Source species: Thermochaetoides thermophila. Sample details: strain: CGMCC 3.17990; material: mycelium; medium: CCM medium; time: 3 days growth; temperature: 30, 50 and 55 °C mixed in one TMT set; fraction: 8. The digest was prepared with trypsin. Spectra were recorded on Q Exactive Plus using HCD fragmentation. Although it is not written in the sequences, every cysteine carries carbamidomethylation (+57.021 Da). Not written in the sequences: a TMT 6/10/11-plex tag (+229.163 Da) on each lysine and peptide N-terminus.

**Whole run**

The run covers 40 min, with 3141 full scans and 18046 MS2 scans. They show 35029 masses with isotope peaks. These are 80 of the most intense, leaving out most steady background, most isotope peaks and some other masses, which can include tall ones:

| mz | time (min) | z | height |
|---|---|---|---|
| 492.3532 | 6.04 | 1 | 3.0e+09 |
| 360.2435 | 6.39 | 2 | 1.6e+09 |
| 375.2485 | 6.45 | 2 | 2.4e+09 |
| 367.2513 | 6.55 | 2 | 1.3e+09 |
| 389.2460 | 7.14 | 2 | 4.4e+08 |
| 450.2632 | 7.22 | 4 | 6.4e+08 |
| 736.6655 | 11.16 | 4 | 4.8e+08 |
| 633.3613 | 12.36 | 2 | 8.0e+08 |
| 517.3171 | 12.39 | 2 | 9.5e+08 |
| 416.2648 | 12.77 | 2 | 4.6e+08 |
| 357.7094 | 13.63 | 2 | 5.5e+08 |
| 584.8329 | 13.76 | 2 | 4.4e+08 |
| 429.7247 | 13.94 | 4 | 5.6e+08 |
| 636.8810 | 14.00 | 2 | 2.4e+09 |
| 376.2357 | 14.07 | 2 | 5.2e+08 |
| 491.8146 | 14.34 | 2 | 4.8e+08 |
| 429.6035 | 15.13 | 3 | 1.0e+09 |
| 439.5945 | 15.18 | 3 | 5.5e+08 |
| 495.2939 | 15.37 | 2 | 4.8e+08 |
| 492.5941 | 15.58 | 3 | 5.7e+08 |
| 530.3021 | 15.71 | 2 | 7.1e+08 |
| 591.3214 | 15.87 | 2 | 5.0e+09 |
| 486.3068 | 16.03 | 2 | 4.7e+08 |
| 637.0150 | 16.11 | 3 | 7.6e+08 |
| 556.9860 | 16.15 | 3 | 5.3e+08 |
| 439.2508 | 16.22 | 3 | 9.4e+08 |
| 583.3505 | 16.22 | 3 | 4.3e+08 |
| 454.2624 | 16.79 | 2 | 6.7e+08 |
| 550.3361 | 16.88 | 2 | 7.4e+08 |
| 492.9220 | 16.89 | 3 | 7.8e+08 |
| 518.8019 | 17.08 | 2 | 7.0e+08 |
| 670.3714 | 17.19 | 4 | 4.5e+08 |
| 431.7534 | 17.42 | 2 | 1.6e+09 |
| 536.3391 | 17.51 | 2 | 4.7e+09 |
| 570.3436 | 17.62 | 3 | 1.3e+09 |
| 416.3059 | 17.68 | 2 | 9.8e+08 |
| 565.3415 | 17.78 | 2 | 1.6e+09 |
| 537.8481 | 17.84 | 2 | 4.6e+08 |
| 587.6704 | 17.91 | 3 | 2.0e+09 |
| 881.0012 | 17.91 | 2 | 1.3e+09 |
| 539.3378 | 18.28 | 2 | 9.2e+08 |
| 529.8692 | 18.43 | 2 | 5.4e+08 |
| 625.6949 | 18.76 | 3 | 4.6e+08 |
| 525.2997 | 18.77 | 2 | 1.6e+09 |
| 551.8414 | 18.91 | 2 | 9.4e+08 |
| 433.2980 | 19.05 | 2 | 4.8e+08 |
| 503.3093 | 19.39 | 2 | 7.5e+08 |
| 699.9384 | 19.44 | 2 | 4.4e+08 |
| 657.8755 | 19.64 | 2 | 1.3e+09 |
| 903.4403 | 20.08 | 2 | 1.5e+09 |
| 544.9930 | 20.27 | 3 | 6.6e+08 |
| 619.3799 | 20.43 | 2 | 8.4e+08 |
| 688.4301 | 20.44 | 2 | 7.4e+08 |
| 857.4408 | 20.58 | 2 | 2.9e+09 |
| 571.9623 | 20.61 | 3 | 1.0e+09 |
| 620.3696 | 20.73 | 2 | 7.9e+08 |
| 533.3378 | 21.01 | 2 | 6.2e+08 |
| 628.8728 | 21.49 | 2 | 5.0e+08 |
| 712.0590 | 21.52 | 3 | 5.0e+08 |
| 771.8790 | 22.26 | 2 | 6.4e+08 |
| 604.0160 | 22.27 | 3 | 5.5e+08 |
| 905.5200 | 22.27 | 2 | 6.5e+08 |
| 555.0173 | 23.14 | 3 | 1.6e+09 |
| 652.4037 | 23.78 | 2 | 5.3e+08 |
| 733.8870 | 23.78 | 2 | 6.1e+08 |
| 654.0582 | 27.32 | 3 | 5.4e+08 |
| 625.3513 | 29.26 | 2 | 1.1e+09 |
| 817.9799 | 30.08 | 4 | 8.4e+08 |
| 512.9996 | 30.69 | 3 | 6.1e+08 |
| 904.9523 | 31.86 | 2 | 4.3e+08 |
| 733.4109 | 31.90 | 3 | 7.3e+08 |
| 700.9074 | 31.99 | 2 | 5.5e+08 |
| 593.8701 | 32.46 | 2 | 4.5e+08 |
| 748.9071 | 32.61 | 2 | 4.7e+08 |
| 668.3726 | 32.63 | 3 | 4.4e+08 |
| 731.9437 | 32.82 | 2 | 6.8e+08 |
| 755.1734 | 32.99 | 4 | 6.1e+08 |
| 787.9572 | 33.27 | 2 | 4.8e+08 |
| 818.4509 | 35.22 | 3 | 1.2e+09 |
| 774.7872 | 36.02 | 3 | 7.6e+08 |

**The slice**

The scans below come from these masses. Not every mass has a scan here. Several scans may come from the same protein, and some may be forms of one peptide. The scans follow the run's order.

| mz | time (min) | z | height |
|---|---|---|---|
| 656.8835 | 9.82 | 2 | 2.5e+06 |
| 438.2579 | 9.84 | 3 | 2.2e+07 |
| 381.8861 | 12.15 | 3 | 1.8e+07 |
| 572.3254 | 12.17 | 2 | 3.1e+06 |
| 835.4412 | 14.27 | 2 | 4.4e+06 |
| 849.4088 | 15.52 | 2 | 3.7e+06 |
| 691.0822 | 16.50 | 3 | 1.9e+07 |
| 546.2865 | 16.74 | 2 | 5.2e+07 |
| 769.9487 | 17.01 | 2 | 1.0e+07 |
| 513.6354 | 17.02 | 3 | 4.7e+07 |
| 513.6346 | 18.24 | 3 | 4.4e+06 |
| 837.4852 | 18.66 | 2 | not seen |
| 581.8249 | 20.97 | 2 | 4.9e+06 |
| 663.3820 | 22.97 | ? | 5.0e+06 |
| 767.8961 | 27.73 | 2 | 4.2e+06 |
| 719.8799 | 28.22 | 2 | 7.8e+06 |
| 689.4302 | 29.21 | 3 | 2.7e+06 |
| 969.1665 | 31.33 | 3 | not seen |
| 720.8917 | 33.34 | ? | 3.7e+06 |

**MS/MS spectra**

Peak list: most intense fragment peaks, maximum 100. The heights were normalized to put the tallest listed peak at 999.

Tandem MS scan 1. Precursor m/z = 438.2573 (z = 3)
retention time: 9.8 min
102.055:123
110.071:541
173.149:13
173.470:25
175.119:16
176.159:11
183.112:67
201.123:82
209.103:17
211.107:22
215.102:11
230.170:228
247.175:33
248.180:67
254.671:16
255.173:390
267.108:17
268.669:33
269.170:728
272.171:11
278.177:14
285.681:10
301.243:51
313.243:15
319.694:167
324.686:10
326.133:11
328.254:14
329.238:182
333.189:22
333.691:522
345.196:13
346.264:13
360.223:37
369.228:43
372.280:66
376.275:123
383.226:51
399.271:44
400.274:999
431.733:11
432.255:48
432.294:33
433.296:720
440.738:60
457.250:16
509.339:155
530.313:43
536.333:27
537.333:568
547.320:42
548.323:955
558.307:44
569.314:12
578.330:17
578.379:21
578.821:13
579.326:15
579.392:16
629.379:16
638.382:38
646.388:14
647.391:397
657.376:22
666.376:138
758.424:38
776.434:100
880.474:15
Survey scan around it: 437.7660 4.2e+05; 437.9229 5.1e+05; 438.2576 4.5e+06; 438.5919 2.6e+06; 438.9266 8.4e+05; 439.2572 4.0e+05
Match: VAHEVDGK - 0.99
Ions assigned: 102.055: E immonium, 110.071: H immonium, 209.103: int AH, 215.102: int VD, 230.170: whole tag, 267.108: int HE, 269.170: b3++, 301.243: a1, 324.686: b4-H2O++, 329.238: b1, 333.691: b4++, 372.280: a2, 376.275: y1, 383.226: b5++, 400.274: b2, 431.733: b6-H2O++, 432.255: precursor-H2O+++, 433.296: y2, 440.738: b6++, 457.250: y6++, 509.339: a3, 530.313: y3-H2O, 537.333: b3, 548.323: y3, 629.379: y4-H2O, 638.382: a4, 647.391: y4, 666.376: b4, 758.424: y5-H2O, 776.434: y5, 880.474: b6

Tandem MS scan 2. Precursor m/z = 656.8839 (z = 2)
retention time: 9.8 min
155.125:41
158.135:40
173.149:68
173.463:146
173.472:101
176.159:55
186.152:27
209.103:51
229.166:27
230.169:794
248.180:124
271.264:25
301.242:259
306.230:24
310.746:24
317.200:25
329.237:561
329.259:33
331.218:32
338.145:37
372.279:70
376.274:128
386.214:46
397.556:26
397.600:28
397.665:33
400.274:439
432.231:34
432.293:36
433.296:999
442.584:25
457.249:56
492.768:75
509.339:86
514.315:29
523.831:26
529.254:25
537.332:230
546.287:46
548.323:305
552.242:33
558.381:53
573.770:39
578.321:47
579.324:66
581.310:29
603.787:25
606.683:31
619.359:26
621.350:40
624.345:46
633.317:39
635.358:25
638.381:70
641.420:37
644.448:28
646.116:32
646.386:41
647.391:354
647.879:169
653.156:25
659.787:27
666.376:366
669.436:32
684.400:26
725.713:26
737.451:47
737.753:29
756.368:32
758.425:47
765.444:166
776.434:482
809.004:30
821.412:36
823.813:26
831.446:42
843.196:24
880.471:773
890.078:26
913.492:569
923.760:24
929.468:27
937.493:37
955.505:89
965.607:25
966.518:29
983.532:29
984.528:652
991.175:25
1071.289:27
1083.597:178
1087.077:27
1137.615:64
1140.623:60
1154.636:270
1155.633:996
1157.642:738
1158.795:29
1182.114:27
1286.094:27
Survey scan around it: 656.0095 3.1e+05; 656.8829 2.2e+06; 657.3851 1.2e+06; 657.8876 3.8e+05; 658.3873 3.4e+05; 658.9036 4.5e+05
Same neutral mass as scan 1, at another charge and at about the same time. Recurring here: scan 1's b4, b6, y1, y2, y3, y4, y5 and y6++.
Match: VAHEVDGK - 0.99
Ions assigned: 209.103: int AH, 230.169: whole tag, 301.242: a1, 329.237: b1, 338.145: int AHE, 372.279: a2, 376.274: y1, 400.274: b2, 433.296: y2, 457.249: y6++, 492.768: y7++, 509.339: a3, 537.332: b3, 548.323: y3, 638.381: a4, 647.391: y4, 647.879: precursor-H2O++, 666.376: b4, 737.451: a5, 758.425: y5-H2O, 765.444: b5, 776.434: y5, 880.471: b6, 913.492: y6, 937.493: b7, 966.518: y7-H2O, 984.528: y7

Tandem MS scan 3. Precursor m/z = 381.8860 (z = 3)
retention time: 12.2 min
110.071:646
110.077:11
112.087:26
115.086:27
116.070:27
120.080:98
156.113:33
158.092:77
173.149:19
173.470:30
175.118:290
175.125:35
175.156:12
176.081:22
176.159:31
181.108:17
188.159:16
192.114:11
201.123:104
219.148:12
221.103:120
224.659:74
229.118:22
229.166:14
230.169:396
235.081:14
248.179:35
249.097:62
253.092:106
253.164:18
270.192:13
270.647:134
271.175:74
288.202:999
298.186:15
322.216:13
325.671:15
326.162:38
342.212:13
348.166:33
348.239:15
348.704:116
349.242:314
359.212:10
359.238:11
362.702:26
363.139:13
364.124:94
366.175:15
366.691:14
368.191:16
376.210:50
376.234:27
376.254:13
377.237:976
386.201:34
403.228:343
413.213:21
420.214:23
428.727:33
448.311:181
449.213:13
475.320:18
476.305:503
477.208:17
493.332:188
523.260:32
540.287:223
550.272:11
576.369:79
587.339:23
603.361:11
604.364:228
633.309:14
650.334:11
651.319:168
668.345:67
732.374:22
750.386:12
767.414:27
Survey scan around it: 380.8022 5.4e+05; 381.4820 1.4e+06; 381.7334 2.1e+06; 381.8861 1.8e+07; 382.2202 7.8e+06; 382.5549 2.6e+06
Match: FVQHDLR - 0.99
Ions assigned: 110.071: H immonium, 112.087: R-NH3 immonium, 120.080: F immonium, 158.092: y1-NH3, 175.118: y1, 201.123: int DL-CO, 229.118: int DL, 230.169: whole tag, 253.092: int HD, 270.192: y2-H2O, 270.647: y4++, 271.175: y2-NH3, 288.202: y2, 325.671: y5-H2O++, 326.162: y5-NH3++, 349.242: a1, 362.702: b4-NH3++, 366.175: int HDL, 376.210: precursor-NH3+++, 377.237: b1, 386.201: y3-NH3, 403.228: y3, 420.214: b5-NH3++, 428.727: b5++, 448.311: a2, 476.305: b2, 523.260: y4-NH3, 540.287: y4, 576.369: a3, 587.339: b3-NH3, 604.364: b3, 650.334: y5-H2O, 651.319: y5-NH3, 668.345: y5, 750.386: y6-NH3, 767.414: y6

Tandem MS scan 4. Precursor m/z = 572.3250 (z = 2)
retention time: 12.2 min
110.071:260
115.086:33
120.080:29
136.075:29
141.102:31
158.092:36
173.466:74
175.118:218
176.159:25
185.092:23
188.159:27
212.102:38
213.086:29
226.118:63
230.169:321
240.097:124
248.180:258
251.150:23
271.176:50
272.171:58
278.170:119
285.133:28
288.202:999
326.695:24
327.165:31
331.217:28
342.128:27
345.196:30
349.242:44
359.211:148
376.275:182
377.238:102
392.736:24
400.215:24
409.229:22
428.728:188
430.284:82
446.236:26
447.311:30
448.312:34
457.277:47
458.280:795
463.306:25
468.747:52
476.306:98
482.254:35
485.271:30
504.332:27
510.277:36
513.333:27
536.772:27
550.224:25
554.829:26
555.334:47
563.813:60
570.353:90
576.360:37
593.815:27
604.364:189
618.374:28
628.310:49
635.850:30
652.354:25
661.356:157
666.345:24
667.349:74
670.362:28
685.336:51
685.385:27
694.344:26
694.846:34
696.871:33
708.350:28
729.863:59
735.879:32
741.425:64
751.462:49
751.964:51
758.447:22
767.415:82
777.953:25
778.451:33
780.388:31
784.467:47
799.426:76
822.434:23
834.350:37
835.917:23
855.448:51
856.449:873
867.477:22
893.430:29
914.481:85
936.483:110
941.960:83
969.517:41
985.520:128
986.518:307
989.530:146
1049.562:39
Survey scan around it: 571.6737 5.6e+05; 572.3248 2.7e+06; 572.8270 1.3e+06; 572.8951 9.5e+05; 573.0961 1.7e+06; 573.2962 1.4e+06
The same neutral mass as scan 3, at another charge and at about the same time. The peaks in common include that scan's b1, b2, b3, b5++, y1, y2 and y6.
Match: FVQHDLR - 0.95
Ions assigned: 110.071: H immonium, 120.080: F immonium, 158.092: y1-NH3, 175.118: y1, 230.169: whole tag, 271.176: y2-NH3, 288.202: y2, 349.242: a1, 377.238: b1, 428.728: b5++, 448.312: a2, 476.306: b2, 485.271: b6++, 563.813: precursor-NH3++, 604.364: b3, 741.425: b4, 767.415: y6, 856.449: b5

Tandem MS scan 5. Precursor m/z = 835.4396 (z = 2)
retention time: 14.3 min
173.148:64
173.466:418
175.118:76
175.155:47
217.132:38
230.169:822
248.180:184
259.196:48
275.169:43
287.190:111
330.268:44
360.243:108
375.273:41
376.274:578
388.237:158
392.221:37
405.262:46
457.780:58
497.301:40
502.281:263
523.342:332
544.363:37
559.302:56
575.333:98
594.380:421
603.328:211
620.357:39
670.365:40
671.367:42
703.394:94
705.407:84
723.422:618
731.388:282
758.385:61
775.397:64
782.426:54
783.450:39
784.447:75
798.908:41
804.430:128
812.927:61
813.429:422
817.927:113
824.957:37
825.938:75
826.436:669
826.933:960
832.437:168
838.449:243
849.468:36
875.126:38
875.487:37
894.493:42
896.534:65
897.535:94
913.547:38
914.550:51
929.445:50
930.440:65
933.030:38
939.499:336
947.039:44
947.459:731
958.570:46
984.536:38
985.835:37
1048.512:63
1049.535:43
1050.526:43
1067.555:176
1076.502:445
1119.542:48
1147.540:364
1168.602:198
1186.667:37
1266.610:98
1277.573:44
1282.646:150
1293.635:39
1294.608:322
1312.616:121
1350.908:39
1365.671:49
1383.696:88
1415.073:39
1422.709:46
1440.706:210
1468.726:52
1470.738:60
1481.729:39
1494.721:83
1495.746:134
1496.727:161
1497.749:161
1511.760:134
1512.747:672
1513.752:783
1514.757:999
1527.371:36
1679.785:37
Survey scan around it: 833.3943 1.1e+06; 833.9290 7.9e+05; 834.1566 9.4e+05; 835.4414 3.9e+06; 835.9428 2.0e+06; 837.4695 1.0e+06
Match: GTNTQTDEAFK - 0.99
Ions assigned: 230.169: whole tag, 259.196: a1, 287.190: b1, 360.243: a2, 376.274: y1, 388.237: b2, 502.281: b3, 523.342: y2, 575.333: a4, 594.380: y3, 603.328: b4, 703.394: a5, 705.407: y4-H2O, 723.422: y4, 731.388: b5, 826.436: precursor-H2O++, 826.933: precursor-NH3++, 832.437: b6, 838.449: y5, 929.445: b7-H2O, 930.440: b7-NH3, 939.499: y6, 947.459: b7, 1048.512: a8, 1049.535: y7-H2O, 1050.526: y7-NH3, 1067.555: y7, 1076.502: b8, 1119.542: a9, 1147.540: b9, 1168.602: y8, 1266.610: a10, 1277.573: b10-NH3, 1282.646: y9, 1294.608: b10, 1365.671: y10-H2O, 1383.696: y10

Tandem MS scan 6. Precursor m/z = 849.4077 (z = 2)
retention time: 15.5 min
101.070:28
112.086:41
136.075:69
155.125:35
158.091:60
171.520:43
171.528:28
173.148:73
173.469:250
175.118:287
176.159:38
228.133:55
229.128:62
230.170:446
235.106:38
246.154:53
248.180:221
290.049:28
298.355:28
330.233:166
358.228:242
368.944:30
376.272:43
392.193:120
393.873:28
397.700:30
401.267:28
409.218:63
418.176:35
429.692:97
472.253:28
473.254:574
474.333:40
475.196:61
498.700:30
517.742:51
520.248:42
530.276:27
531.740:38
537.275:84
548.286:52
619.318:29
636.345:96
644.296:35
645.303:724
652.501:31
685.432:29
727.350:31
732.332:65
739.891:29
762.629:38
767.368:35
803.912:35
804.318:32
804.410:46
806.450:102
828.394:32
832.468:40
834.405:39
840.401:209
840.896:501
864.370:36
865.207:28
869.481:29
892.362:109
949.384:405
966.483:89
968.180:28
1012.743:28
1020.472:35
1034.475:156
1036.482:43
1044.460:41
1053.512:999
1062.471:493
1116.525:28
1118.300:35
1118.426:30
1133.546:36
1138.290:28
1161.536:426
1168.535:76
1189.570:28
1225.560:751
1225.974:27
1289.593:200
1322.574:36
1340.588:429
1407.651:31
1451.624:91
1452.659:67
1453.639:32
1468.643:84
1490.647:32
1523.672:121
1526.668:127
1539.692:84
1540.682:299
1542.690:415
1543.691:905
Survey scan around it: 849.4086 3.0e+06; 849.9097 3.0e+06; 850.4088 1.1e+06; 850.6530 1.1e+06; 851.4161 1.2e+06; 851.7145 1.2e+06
Match: QDGDSCGIVQYAR - 0.99
Ions assigned: 101.070: Q immonium, 112.086: R-NH3 immonium, 136.075: Y immonium, 158.091: y1-NH3, 175.118: y1, 228.133: int VQ, 229.128: y2-NH3, 230.170: whole tag, 235.106: int YA, 246.154: y2, 330.233: a1, 358.228: b1, 392.193: y3-NH3, 409.218: y3, 418.176: int SCGI, 473.254: b2, 520.248: y4-NH3, 530.276: b3, 537.275: y4, 619.318: y5-NH3, 636.345: y5, 645.303: b4, 732.332: b5, 806.450: y7, 840.401: precursor-H2O++, 840.896: precursor-NH3++, 864.370: a6, 892.362: b6, 949.384: b7, 966.483: y8, 1034.475: a8, 1036.482: y9-NH3, 1044.460: b8-H2O, 1053.512: y9, 1062.471: b8, 1133.546: a9, 1161.536: b9, 1168.535: y10, 1225.560: y11, 1289.593: b10, 1322.574: y12-H2O, 1340.588: y12, 1452.659: b11

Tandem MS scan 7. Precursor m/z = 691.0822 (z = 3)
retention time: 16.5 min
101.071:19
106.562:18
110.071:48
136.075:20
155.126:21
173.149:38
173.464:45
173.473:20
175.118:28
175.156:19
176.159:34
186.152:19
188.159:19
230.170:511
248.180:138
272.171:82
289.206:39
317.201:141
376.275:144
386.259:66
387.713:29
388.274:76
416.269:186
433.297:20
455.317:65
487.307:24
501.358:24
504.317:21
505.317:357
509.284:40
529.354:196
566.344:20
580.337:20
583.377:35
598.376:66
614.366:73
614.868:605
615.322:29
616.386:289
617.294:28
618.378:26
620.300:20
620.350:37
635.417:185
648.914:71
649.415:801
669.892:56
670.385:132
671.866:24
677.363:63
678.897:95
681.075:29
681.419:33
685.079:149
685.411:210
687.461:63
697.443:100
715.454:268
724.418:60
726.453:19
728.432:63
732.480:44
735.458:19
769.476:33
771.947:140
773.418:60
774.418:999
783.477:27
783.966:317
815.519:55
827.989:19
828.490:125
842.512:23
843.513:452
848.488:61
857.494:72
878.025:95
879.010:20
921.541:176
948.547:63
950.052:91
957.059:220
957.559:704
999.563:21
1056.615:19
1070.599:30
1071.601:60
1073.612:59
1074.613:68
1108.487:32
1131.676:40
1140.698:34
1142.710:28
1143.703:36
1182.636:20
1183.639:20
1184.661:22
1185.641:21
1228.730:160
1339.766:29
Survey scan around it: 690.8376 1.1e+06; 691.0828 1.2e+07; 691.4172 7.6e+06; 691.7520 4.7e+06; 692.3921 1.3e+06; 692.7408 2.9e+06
Match: SVLSVQPKPGDEK - 0.99
Ions assigned: 101.071: Q immonium, 230.170: whole tag, 289.206: a1, 317.201: b1, 376.275: y1, 387.713: y5++, 388.274: a2, 416.269: b2, 455.317: int PK, 487.307: y2-H2O, 501.358: a3, 505.317: y2, 529.354: b3, 566.344: y6++, 583.377: int QPK, 598.376: b4-H2O, 614.868: y7++, 616.386: b4, 620.350: y3, 649.415: b8++, 669.892: y8-H2O++, 670.385: y8-NH3++, 677.363: y4, 678.897: y8++, 685.079: precursor-H2O+++, 685.411: precursor-NH3+++, 687.461: a5, 697.443: b5-H2O, 715.454: b5, 724.418: int PKPGD, 726.453: b10++, 728.432: y9++, 771.947: y10++, 774.418: y5, 783.966: b11++, 815.519: a6, 828.490: y11++, 843.513: b6, 848.488: b12++, 878.025: y12++, 1131.676: y6, 1228.730: y7, 1339.766: y8-NH3

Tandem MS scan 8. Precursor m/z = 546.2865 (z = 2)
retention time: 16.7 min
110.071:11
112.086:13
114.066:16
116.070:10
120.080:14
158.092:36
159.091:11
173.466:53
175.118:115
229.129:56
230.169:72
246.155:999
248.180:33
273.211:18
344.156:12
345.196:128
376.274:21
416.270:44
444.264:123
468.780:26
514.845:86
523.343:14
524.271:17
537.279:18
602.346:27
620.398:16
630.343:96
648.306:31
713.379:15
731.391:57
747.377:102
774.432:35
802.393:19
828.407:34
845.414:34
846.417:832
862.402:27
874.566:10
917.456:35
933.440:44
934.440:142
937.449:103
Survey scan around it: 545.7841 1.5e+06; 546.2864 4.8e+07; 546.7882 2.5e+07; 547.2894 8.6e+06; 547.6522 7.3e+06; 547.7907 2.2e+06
Match: DVWTDAR - 0.99
Ions assigned: 112.086: R-NH3 immonium, 158.092: y1-NH3, 159.091: W immonium, 175.118: y1, 229.129: y2-NH3, 230.169: whole tag, 246.155: y2, 344.156: y3-NH3, 345.196: b1, 416.270: a2, 444.264: b2, 537.279: precursor-H2O++, 602.346: a3, 630.343: b3, 648.306: y5, 713.379: b4-H2O, 731.391: b4, 747.377: y6, 828.407: b5-H2O, 846.417: b5, 917.456: b6

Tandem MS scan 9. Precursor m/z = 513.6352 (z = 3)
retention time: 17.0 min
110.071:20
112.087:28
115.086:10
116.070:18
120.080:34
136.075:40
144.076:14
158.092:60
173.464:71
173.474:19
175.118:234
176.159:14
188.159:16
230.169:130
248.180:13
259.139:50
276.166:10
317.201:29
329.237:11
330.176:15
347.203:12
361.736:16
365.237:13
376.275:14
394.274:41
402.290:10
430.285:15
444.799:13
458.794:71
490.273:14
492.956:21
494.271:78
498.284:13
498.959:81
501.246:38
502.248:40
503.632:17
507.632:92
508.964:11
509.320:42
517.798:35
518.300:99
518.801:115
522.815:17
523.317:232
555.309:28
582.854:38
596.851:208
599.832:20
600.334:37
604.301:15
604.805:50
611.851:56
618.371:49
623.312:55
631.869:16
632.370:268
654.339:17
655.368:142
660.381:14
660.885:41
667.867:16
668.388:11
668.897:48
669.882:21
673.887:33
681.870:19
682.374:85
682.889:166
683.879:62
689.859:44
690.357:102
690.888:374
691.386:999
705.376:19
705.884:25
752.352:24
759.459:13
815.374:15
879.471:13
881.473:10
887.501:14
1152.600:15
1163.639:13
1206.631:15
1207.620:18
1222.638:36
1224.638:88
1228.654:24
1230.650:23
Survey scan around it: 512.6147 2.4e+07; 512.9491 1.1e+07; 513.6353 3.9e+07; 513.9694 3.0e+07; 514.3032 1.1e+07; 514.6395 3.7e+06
Match: SLKEEFATR - 0.99
Ions assigned: 112.087: R-NH3 immonium, 120.080: F immonium, 158.092: y1-NH3, 175.118: y1, 230.169: whole tag, 259.139: y2-NH3, 276.166: y2, 317.201: b1, 330.176: y3-NH3, 347.203: y3, 394.274: b3++, 402.290: a2, 430.285: b2, 458.794: b4++, 494.271: y4, 507.632: precursor-H2O+++, 523.317: b5++, 555.309: y7++, 596.851: b6++, 611.851: y8++, 623.312: y5, 632.370: b7++, 673.887: b8-H2O++, 682.889: b8++, 752.352: y6

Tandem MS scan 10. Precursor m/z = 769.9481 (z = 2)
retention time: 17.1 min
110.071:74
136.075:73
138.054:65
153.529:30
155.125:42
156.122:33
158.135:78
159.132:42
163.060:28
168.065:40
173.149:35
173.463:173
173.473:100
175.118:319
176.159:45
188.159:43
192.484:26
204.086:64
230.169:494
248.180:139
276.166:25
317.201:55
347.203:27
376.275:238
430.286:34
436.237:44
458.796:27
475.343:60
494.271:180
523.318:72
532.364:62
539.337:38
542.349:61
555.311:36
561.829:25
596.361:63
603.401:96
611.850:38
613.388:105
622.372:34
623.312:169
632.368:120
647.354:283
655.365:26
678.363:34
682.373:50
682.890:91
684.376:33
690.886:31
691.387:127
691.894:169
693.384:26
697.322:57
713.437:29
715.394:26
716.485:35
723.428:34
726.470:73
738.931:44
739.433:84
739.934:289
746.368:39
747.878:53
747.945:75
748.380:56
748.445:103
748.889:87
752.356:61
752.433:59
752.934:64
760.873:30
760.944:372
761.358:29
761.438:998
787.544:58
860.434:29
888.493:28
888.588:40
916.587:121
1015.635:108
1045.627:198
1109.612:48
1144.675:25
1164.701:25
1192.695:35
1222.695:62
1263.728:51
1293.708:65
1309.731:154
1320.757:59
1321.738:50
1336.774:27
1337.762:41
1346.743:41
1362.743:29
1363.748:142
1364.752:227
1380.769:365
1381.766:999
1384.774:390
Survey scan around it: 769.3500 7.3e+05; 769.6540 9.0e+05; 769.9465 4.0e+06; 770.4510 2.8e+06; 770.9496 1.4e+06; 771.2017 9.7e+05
Same neutral mass as scan 9, in a different charge state and at about the same time. The peaks in common include that scan's y1, y2, y3, y4, y5, y6, y7++ and y8++.
Match: SLKEEFATR - 0.99
Ions assigned: 175.118: y1, 230.169: whole tag, 276.166: y2, 317.201: b1, 347.203: y3, 430.286: b2, 458.796: b4++, 494.271: y4, 523.318: b5++, 555.311: y7++, 611.850: y8++, 623.312: y5, 632.368: b7++, 682.890: b8++, 752.356: y6, 760.944: precursor-H2O++, 761.438: precursor-NH3++, 787.544: b3, 888.588: a4, 916.587: b4, 1045.627: b5, 1109.612: y7, 1164.701: a6, 1192.695: b6, 1222.695: y8, 1263.728: b7

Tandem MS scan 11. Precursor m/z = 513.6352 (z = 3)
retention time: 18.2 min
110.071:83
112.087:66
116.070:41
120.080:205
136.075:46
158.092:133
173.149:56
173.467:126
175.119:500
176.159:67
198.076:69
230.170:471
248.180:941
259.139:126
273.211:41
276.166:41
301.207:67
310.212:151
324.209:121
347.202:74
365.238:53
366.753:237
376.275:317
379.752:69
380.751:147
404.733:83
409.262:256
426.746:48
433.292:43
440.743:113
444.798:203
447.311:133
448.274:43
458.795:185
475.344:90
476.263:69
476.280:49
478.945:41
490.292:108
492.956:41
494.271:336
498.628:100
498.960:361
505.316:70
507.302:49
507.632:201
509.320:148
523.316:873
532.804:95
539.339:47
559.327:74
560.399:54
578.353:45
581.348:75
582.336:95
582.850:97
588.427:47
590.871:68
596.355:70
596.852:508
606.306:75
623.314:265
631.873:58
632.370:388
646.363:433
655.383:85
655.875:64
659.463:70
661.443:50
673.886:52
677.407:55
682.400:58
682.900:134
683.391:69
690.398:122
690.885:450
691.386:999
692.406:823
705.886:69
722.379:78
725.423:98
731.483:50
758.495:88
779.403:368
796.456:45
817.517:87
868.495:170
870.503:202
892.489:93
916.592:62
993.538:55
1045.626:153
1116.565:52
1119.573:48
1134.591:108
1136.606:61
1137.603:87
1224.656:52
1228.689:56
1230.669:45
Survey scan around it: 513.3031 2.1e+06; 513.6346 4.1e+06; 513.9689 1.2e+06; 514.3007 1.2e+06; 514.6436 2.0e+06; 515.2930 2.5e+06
The same precursor as scan 9. Recurring here: that scan's b6++, b7++, b8++, y1, y2, y3, y4 and y5.
Match: SLKEEFATR - 0.98
Ions assigned: 112.087: R-NH3 immonium, 120.080: F immonium, 158.092: y1-NH3, 175.119: y1, 230.170: whole tag, 259.139: y2-NH3, 276.166: y2, 347.202: y3, 458.795: b4++, 476.263: y4-H2O, 494.271: y4, 507.632: precursor-H2O+++, 523.316: b5++, 596.852: b6++, 623.314: y5, 632.370: b7++, 673.886: b8-H2O++, 682.900: b8++, 916.592: b4, 1045.626: b5

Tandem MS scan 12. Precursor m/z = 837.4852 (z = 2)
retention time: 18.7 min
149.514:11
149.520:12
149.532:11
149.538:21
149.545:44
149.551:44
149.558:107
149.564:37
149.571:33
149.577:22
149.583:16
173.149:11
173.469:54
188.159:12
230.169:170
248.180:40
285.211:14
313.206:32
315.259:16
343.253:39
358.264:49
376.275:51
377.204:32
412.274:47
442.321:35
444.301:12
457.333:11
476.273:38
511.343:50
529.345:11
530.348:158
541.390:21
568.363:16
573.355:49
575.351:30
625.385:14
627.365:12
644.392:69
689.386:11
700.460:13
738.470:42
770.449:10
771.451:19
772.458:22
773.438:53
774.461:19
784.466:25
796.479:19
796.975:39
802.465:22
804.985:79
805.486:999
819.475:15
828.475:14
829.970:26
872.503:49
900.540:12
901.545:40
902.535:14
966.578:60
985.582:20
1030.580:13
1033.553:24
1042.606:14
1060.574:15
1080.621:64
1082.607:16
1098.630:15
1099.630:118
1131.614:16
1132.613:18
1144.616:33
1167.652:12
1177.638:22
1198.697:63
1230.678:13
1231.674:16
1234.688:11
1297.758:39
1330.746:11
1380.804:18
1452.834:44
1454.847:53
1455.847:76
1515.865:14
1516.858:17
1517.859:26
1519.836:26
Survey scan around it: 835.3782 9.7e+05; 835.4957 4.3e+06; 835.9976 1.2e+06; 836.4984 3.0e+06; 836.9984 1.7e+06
Match: M(+15.99)VVGGLVENPGK - 0.99
Ions assigned: 230.169: whole tag, 358.264: y1-H2O, 376.275: y1, 377.204: b1, 412.274: b2-CH4SO, 476.273: b2, 511.343: b3-CH4SO, 530.348: y3, 568.363: b4-CH4SO, 625.385: b5-CH4SO, 627.365: y4-NH3, 644.392: y4, 689.386: b5, 738.470: b6-CH4SO, 773.438: y5, 784.466: b6-H2O, 802.465: b6, 805.486: precursor-CH4SO++, 828.475: precursor-H2O++, 872.503: y6, 901.545: b7, 966.578: b8-CH4SO, 985.582: y7, 1030.580: b8, 1042.606: y8, 1080.621: b9-CH4SO, 1082.607: y9-NH3, 1099.630: y9, 1144.616: b9, 1198.697: y10, 1297.758: y11

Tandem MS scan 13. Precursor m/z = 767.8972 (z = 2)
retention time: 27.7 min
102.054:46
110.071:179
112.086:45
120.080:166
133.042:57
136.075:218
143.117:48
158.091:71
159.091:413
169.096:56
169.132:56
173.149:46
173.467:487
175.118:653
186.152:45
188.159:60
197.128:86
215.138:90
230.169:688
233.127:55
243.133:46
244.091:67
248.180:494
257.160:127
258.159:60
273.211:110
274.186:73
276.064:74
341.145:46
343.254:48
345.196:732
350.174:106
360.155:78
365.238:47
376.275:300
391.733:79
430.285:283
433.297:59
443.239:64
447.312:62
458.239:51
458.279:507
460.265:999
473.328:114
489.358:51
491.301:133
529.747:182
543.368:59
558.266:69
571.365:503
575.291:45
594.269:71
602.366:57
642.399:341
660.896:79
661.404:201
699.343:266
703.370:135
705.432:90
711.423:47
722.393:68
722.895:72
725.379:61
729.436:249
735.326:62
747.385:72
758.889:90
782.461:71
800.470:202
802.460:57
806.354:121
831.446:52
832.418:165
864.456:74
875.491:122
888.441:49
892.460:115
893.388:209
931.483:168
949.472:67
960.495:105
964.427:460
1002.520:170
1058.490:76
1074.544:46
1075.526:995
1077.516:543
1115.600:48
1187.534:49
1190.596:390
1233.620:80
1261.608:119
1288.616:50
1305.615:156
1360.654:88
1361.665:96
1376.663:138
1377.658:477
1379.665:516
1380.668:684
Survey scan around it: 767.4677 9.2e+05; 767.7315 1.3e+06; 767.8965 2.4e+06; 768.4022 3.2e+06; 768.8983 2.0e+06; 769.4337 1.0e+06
Match: DIIASACDWVR - 0.99
Ions assigned: 112.086: R-NH3 immonium, 133.042: C(cam) immonium, 158.091: y1-NH3, 159.091: W immonium, 175.118: y1, 230.169: whole tag, 257.160: y2-NH3, 274.186: y2, 276.064: int CD, 345.196: b1, 430.285: a2, 443.239: y3-NH3, 458.279: b2, 460.265: y3, 543.368: a3, 558.266: y4-NH3, 571.365: b3, 575.291: y4, 642.399: b4, 711.423: b5-H2O, 729.436: b5, 735.326: y5, 758.889: precursor-H2O++, 782.461: b6-H2O, 800.470: b6, 806.354: y6, 893.388: y7, 960.495: b7, 964.427: y8, 1075.526: b8, 1077.516: y9, 1190.596: y10, 1261.608: b9

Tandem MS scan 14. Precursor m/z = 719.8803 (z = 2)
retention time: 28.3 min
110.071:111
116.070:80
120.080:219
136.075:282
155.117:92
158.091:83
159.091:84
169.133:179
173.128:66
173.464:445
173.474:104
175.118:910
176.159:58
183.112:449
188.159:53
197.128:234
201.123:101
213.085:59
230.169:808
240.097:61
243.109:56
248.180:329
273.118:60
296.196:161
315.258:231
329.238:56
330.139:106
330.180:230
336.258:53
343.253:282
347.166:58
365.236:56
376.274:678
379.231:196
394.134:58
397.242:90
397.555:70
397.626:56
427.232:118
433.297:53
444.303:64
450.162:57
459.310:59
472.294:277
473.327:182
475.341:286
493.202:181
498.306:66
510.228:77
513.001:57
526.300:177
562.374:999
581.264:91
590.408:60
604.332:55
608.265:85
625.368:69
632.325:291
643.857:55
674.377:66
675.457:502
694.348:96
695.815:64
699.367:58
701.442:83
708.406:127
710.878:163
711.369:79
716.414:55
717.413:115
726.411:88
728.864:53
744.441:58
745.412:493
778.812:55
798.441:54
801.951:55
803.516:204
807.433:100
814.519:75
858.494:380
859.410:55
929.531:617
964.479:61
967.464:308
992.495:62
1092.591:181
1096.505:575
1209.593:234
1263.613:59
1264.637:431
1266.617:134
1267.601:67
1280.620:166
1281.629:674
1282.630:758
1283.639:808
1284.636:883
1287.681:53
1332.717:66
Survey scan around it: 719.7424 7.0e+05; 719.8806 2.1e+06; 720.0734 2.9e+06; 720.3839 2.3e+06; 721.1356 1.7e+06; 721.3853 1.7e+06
Match: IECILAYGDR - 0.99
Ions assigned: 136.075: Y immonium, 158.091: y1-NH3, 175.118: y1, 230.169: whole tag, 273.118: y2-NH3, 315.258: a1, 330.139: y3-NH3, 343.253: b1, 347.166: y3, 444.303: a2, 472.294: b2, 493.202: y4-NH3, 510.228: y4, 581.264: y5, 604.332: a3, 632.325: b3, 694.348: y6, 710.878: precursor-H2O++, 711.369: precursor-NH3++, 717.413: a4, 745.412: b4, 807.433: y7, 858.494: b5, 929.531: b6, 967.464: y8, 1092.591: b7, 1096.505: y9, 1264.637: b9

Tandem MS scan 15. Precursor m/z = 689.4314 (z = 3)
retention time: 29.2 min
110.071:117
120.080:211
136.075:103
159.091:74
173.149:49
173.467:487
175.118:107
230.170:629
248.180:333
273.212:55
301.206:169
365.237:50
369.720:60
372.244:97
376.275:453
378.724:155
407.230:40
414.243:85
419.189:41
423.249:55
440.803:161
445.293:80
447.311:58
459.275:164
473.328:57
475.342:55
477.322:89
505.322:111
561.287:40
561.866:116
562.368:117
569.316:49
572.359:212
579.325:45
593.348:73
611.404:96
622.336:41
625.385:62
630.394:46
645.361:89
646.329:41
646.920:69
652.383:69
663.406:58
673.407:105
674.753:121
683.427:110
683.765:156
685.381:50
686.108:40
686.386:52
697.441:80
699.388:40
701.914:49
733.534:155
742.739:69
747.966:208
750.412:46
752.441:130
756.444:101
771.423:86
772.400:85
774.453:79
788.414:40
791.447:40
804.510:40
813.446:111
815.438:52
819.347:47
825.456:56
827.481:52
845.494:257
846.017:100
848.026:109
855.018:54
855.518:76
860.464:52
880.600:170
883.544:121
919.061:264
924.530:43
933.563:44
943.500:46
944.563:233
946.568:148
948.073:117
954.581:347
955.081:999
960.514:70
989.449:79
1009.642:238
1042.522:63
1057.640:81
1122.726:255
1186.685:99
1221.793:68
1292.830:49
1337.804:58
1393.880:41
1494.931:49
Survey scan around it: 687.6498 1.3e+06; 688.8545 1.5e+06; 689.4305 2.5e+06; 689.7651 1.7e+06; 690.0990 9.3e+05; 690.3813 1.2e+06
Match: AASITTAVLEFKK - 0.99
Ions assigned: 120.080: F immonium, 230.170: whole tag, 273.212: a1, 301.206: b1, 372.244: b2, 376.275: y1, 440.803: y3++, 459.275: b3, 505.322: y4++, 561.866: y5++, 562.368: y5++ 13C, 572.359: b4, 611.404: y6++, 646.920: y7++, 673.407: b5, 683.427: precursor-H2O+++, 683.765: precursor-H2O+++ 13C, 697.441: y8++, 733.534: y2, 747.966: y9++, 756.444: b6-H2O, 774.453: b6, 804.510: y10++, 827.481: b7-H2O, 845.494: b7, 846.017: b12++, 848.026: y11++, 880.600: y3, 883.544: y12++, 944.563: b8, 1009.642: y4, 1057.640: b9, 1122.726: y5, 1186.685: b10, 1221.793: y6, 1292.830: y7, 1393.880: y8, 1494.931: y9

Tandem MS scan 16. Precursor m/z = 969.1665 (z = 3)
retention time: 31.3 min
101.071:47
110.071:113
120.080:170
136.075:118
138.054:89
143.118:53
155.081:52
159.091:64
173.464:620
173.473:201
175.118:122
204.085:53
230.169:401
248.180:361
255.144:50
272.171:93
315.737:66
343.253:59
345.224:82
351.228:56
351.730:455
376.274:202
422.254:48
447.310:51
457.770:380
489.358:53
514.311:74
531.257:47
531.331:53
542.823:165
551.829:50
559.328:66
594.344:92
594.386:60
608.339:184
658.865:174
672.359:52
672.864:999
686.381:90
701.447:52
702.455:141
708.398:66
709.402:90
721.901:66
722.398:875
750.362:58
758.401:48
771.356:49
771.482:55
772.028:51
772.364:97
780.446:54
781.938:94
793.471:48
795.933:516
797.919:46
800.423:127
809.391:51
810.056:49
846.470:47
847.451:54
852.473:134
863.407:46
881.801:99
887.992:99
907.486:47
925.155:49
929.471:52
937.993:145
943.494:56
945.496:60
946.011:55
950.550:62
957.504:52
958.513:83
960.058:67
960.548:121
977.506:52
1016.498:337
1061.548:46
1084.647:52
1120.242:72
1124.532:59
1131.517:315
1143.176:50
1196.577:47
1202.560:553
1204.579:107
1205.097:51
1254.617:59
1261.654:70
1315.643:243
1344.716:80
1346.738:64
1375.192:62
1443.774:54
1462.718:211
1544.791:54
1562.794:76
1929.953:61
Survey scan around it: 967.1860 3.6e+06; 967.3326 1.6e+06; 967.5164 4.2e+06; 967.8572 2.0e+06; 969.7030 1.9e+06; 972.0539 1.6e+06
Match: KDPDLGMEVFLADSENAETLPR - 0.99
Ions assigned: 120.080: F immonium, 175.118: y1, 230.169: whole tag, 255.144: y2-NH3, 272.171: y2, 351.730: b2++, 457.770: b4++, 514.311: b5++, 542.823: b6++, 608.339: b7++, 672.864: b8++, 686.381: y6, 702.455: b2, 722.398: b9++, 795.933: b10++, 800.423: y7, 852.473: b11++, 887.992: b12++, 929.471: y8, 945.496: b13++, 1016.498: y9, 1084.647: b6, 1131.517: y10, 1202.560: y11, 1315.643: y12, 1344.716: b8, 1443.774: b9, 1462.718: y13

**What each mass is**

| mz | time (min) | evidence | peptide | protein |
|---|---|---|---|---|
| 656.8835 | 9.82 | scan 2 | VAHEVDGK | Carnitine O-acetyltransferase, mitochondrial (G0S646) |
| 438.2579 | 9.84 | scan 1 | VAHEVDGK | Carnitine O-acetyltransferase, mitochondrial (G0S646) |
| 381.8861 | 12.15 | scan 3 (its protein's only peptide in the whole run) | FVQHDLR | Methyltransferase domain-containing protein (G0SH32) (rests on one peptide) |
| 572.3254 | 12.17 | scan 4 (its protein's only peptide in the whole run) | FVQHDLR | Methyltransferase domain-containing protein (G0SH32) (rests on one peptide) |
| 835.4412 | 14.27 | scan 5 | GTNTQTDEAFK | CNH domain-containing protein (G0RY05) |
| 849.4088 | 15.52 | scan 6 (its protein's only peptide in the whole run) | QDGDSCGIVQYAR | Protein arginine N-methyltransferase (G0RY83) (rests on one peptide) |
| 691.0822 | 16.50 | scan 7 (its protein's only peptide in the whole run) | SVLSVQPKPGDEK | Ubiquitin-like 1-activating enzyme E1A (G0S685) (rests on one peptide) |
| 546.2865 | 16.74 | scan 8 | DVWTDAR | Carnitine O-acetyltransferase, mitochondrial (G0S646) |
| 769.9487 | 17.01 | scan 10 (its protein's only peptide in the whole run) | SLKEEFATR | Golgi apparatus membrane protein TVP18 (G0SAM2) (rests on one peptide) |
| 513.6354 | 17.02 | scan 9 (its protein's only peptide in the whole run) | SLKEEFATR | Golgi apparatus membrane protein TVP18 (G0SAM2) (rests on one peptide) |
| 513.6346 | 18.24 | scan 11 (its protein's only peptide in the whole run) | SLKEEFATR | Golgi apparatus membrane protein TVP18 (G0SAM2) (rests on one peptide) |
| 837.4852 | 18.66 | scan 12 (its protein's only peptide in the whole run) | M(+15.99)VVGGLVENPGK | Mitochondrial-processing peptidase subunit alpha (G0S6M9) (rests on one peptide) |
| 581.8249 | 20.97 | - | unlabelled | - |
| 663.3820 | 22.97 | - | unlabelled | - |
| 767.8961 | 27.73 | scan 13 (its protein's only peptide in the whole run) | DIIASACDWVR | AB hydrolase-1 domain-containing protein (G0SH53) (rests on one peptide) |
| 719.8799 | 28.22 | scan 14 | IECILAYGDR | CNH domain-containing protein (G0RY05) |
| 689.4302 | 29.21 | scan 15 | AASITTAVLEFKK | Carnitine O-acetyltransferase, mitochondrial (G0S646) |
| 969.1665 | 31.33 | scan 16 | KDPDLGMEVFLADSENAETLPR | CNH domain-containing protein (G0RY05) |
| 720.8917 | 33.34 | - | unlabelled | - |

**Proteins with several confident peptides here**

- Scans 1, 2, 8 and 15: 3 peptides of Carnitine O-acetyltransferase, mitochondrial (CTHT_0034140, G0S646, Chaetomium thermophilum). These scans cover residues 136-148, 209-216 and 250-256 of its 611 residues.
- Scans 5, 14 and 16: 3 peptides of CNH domain-containing protein (CTHT_0004950, G0RY05, Chaetomium thermophilum). These scans cover residues 21-30, 603-613 and 749-770 of its 999 residues.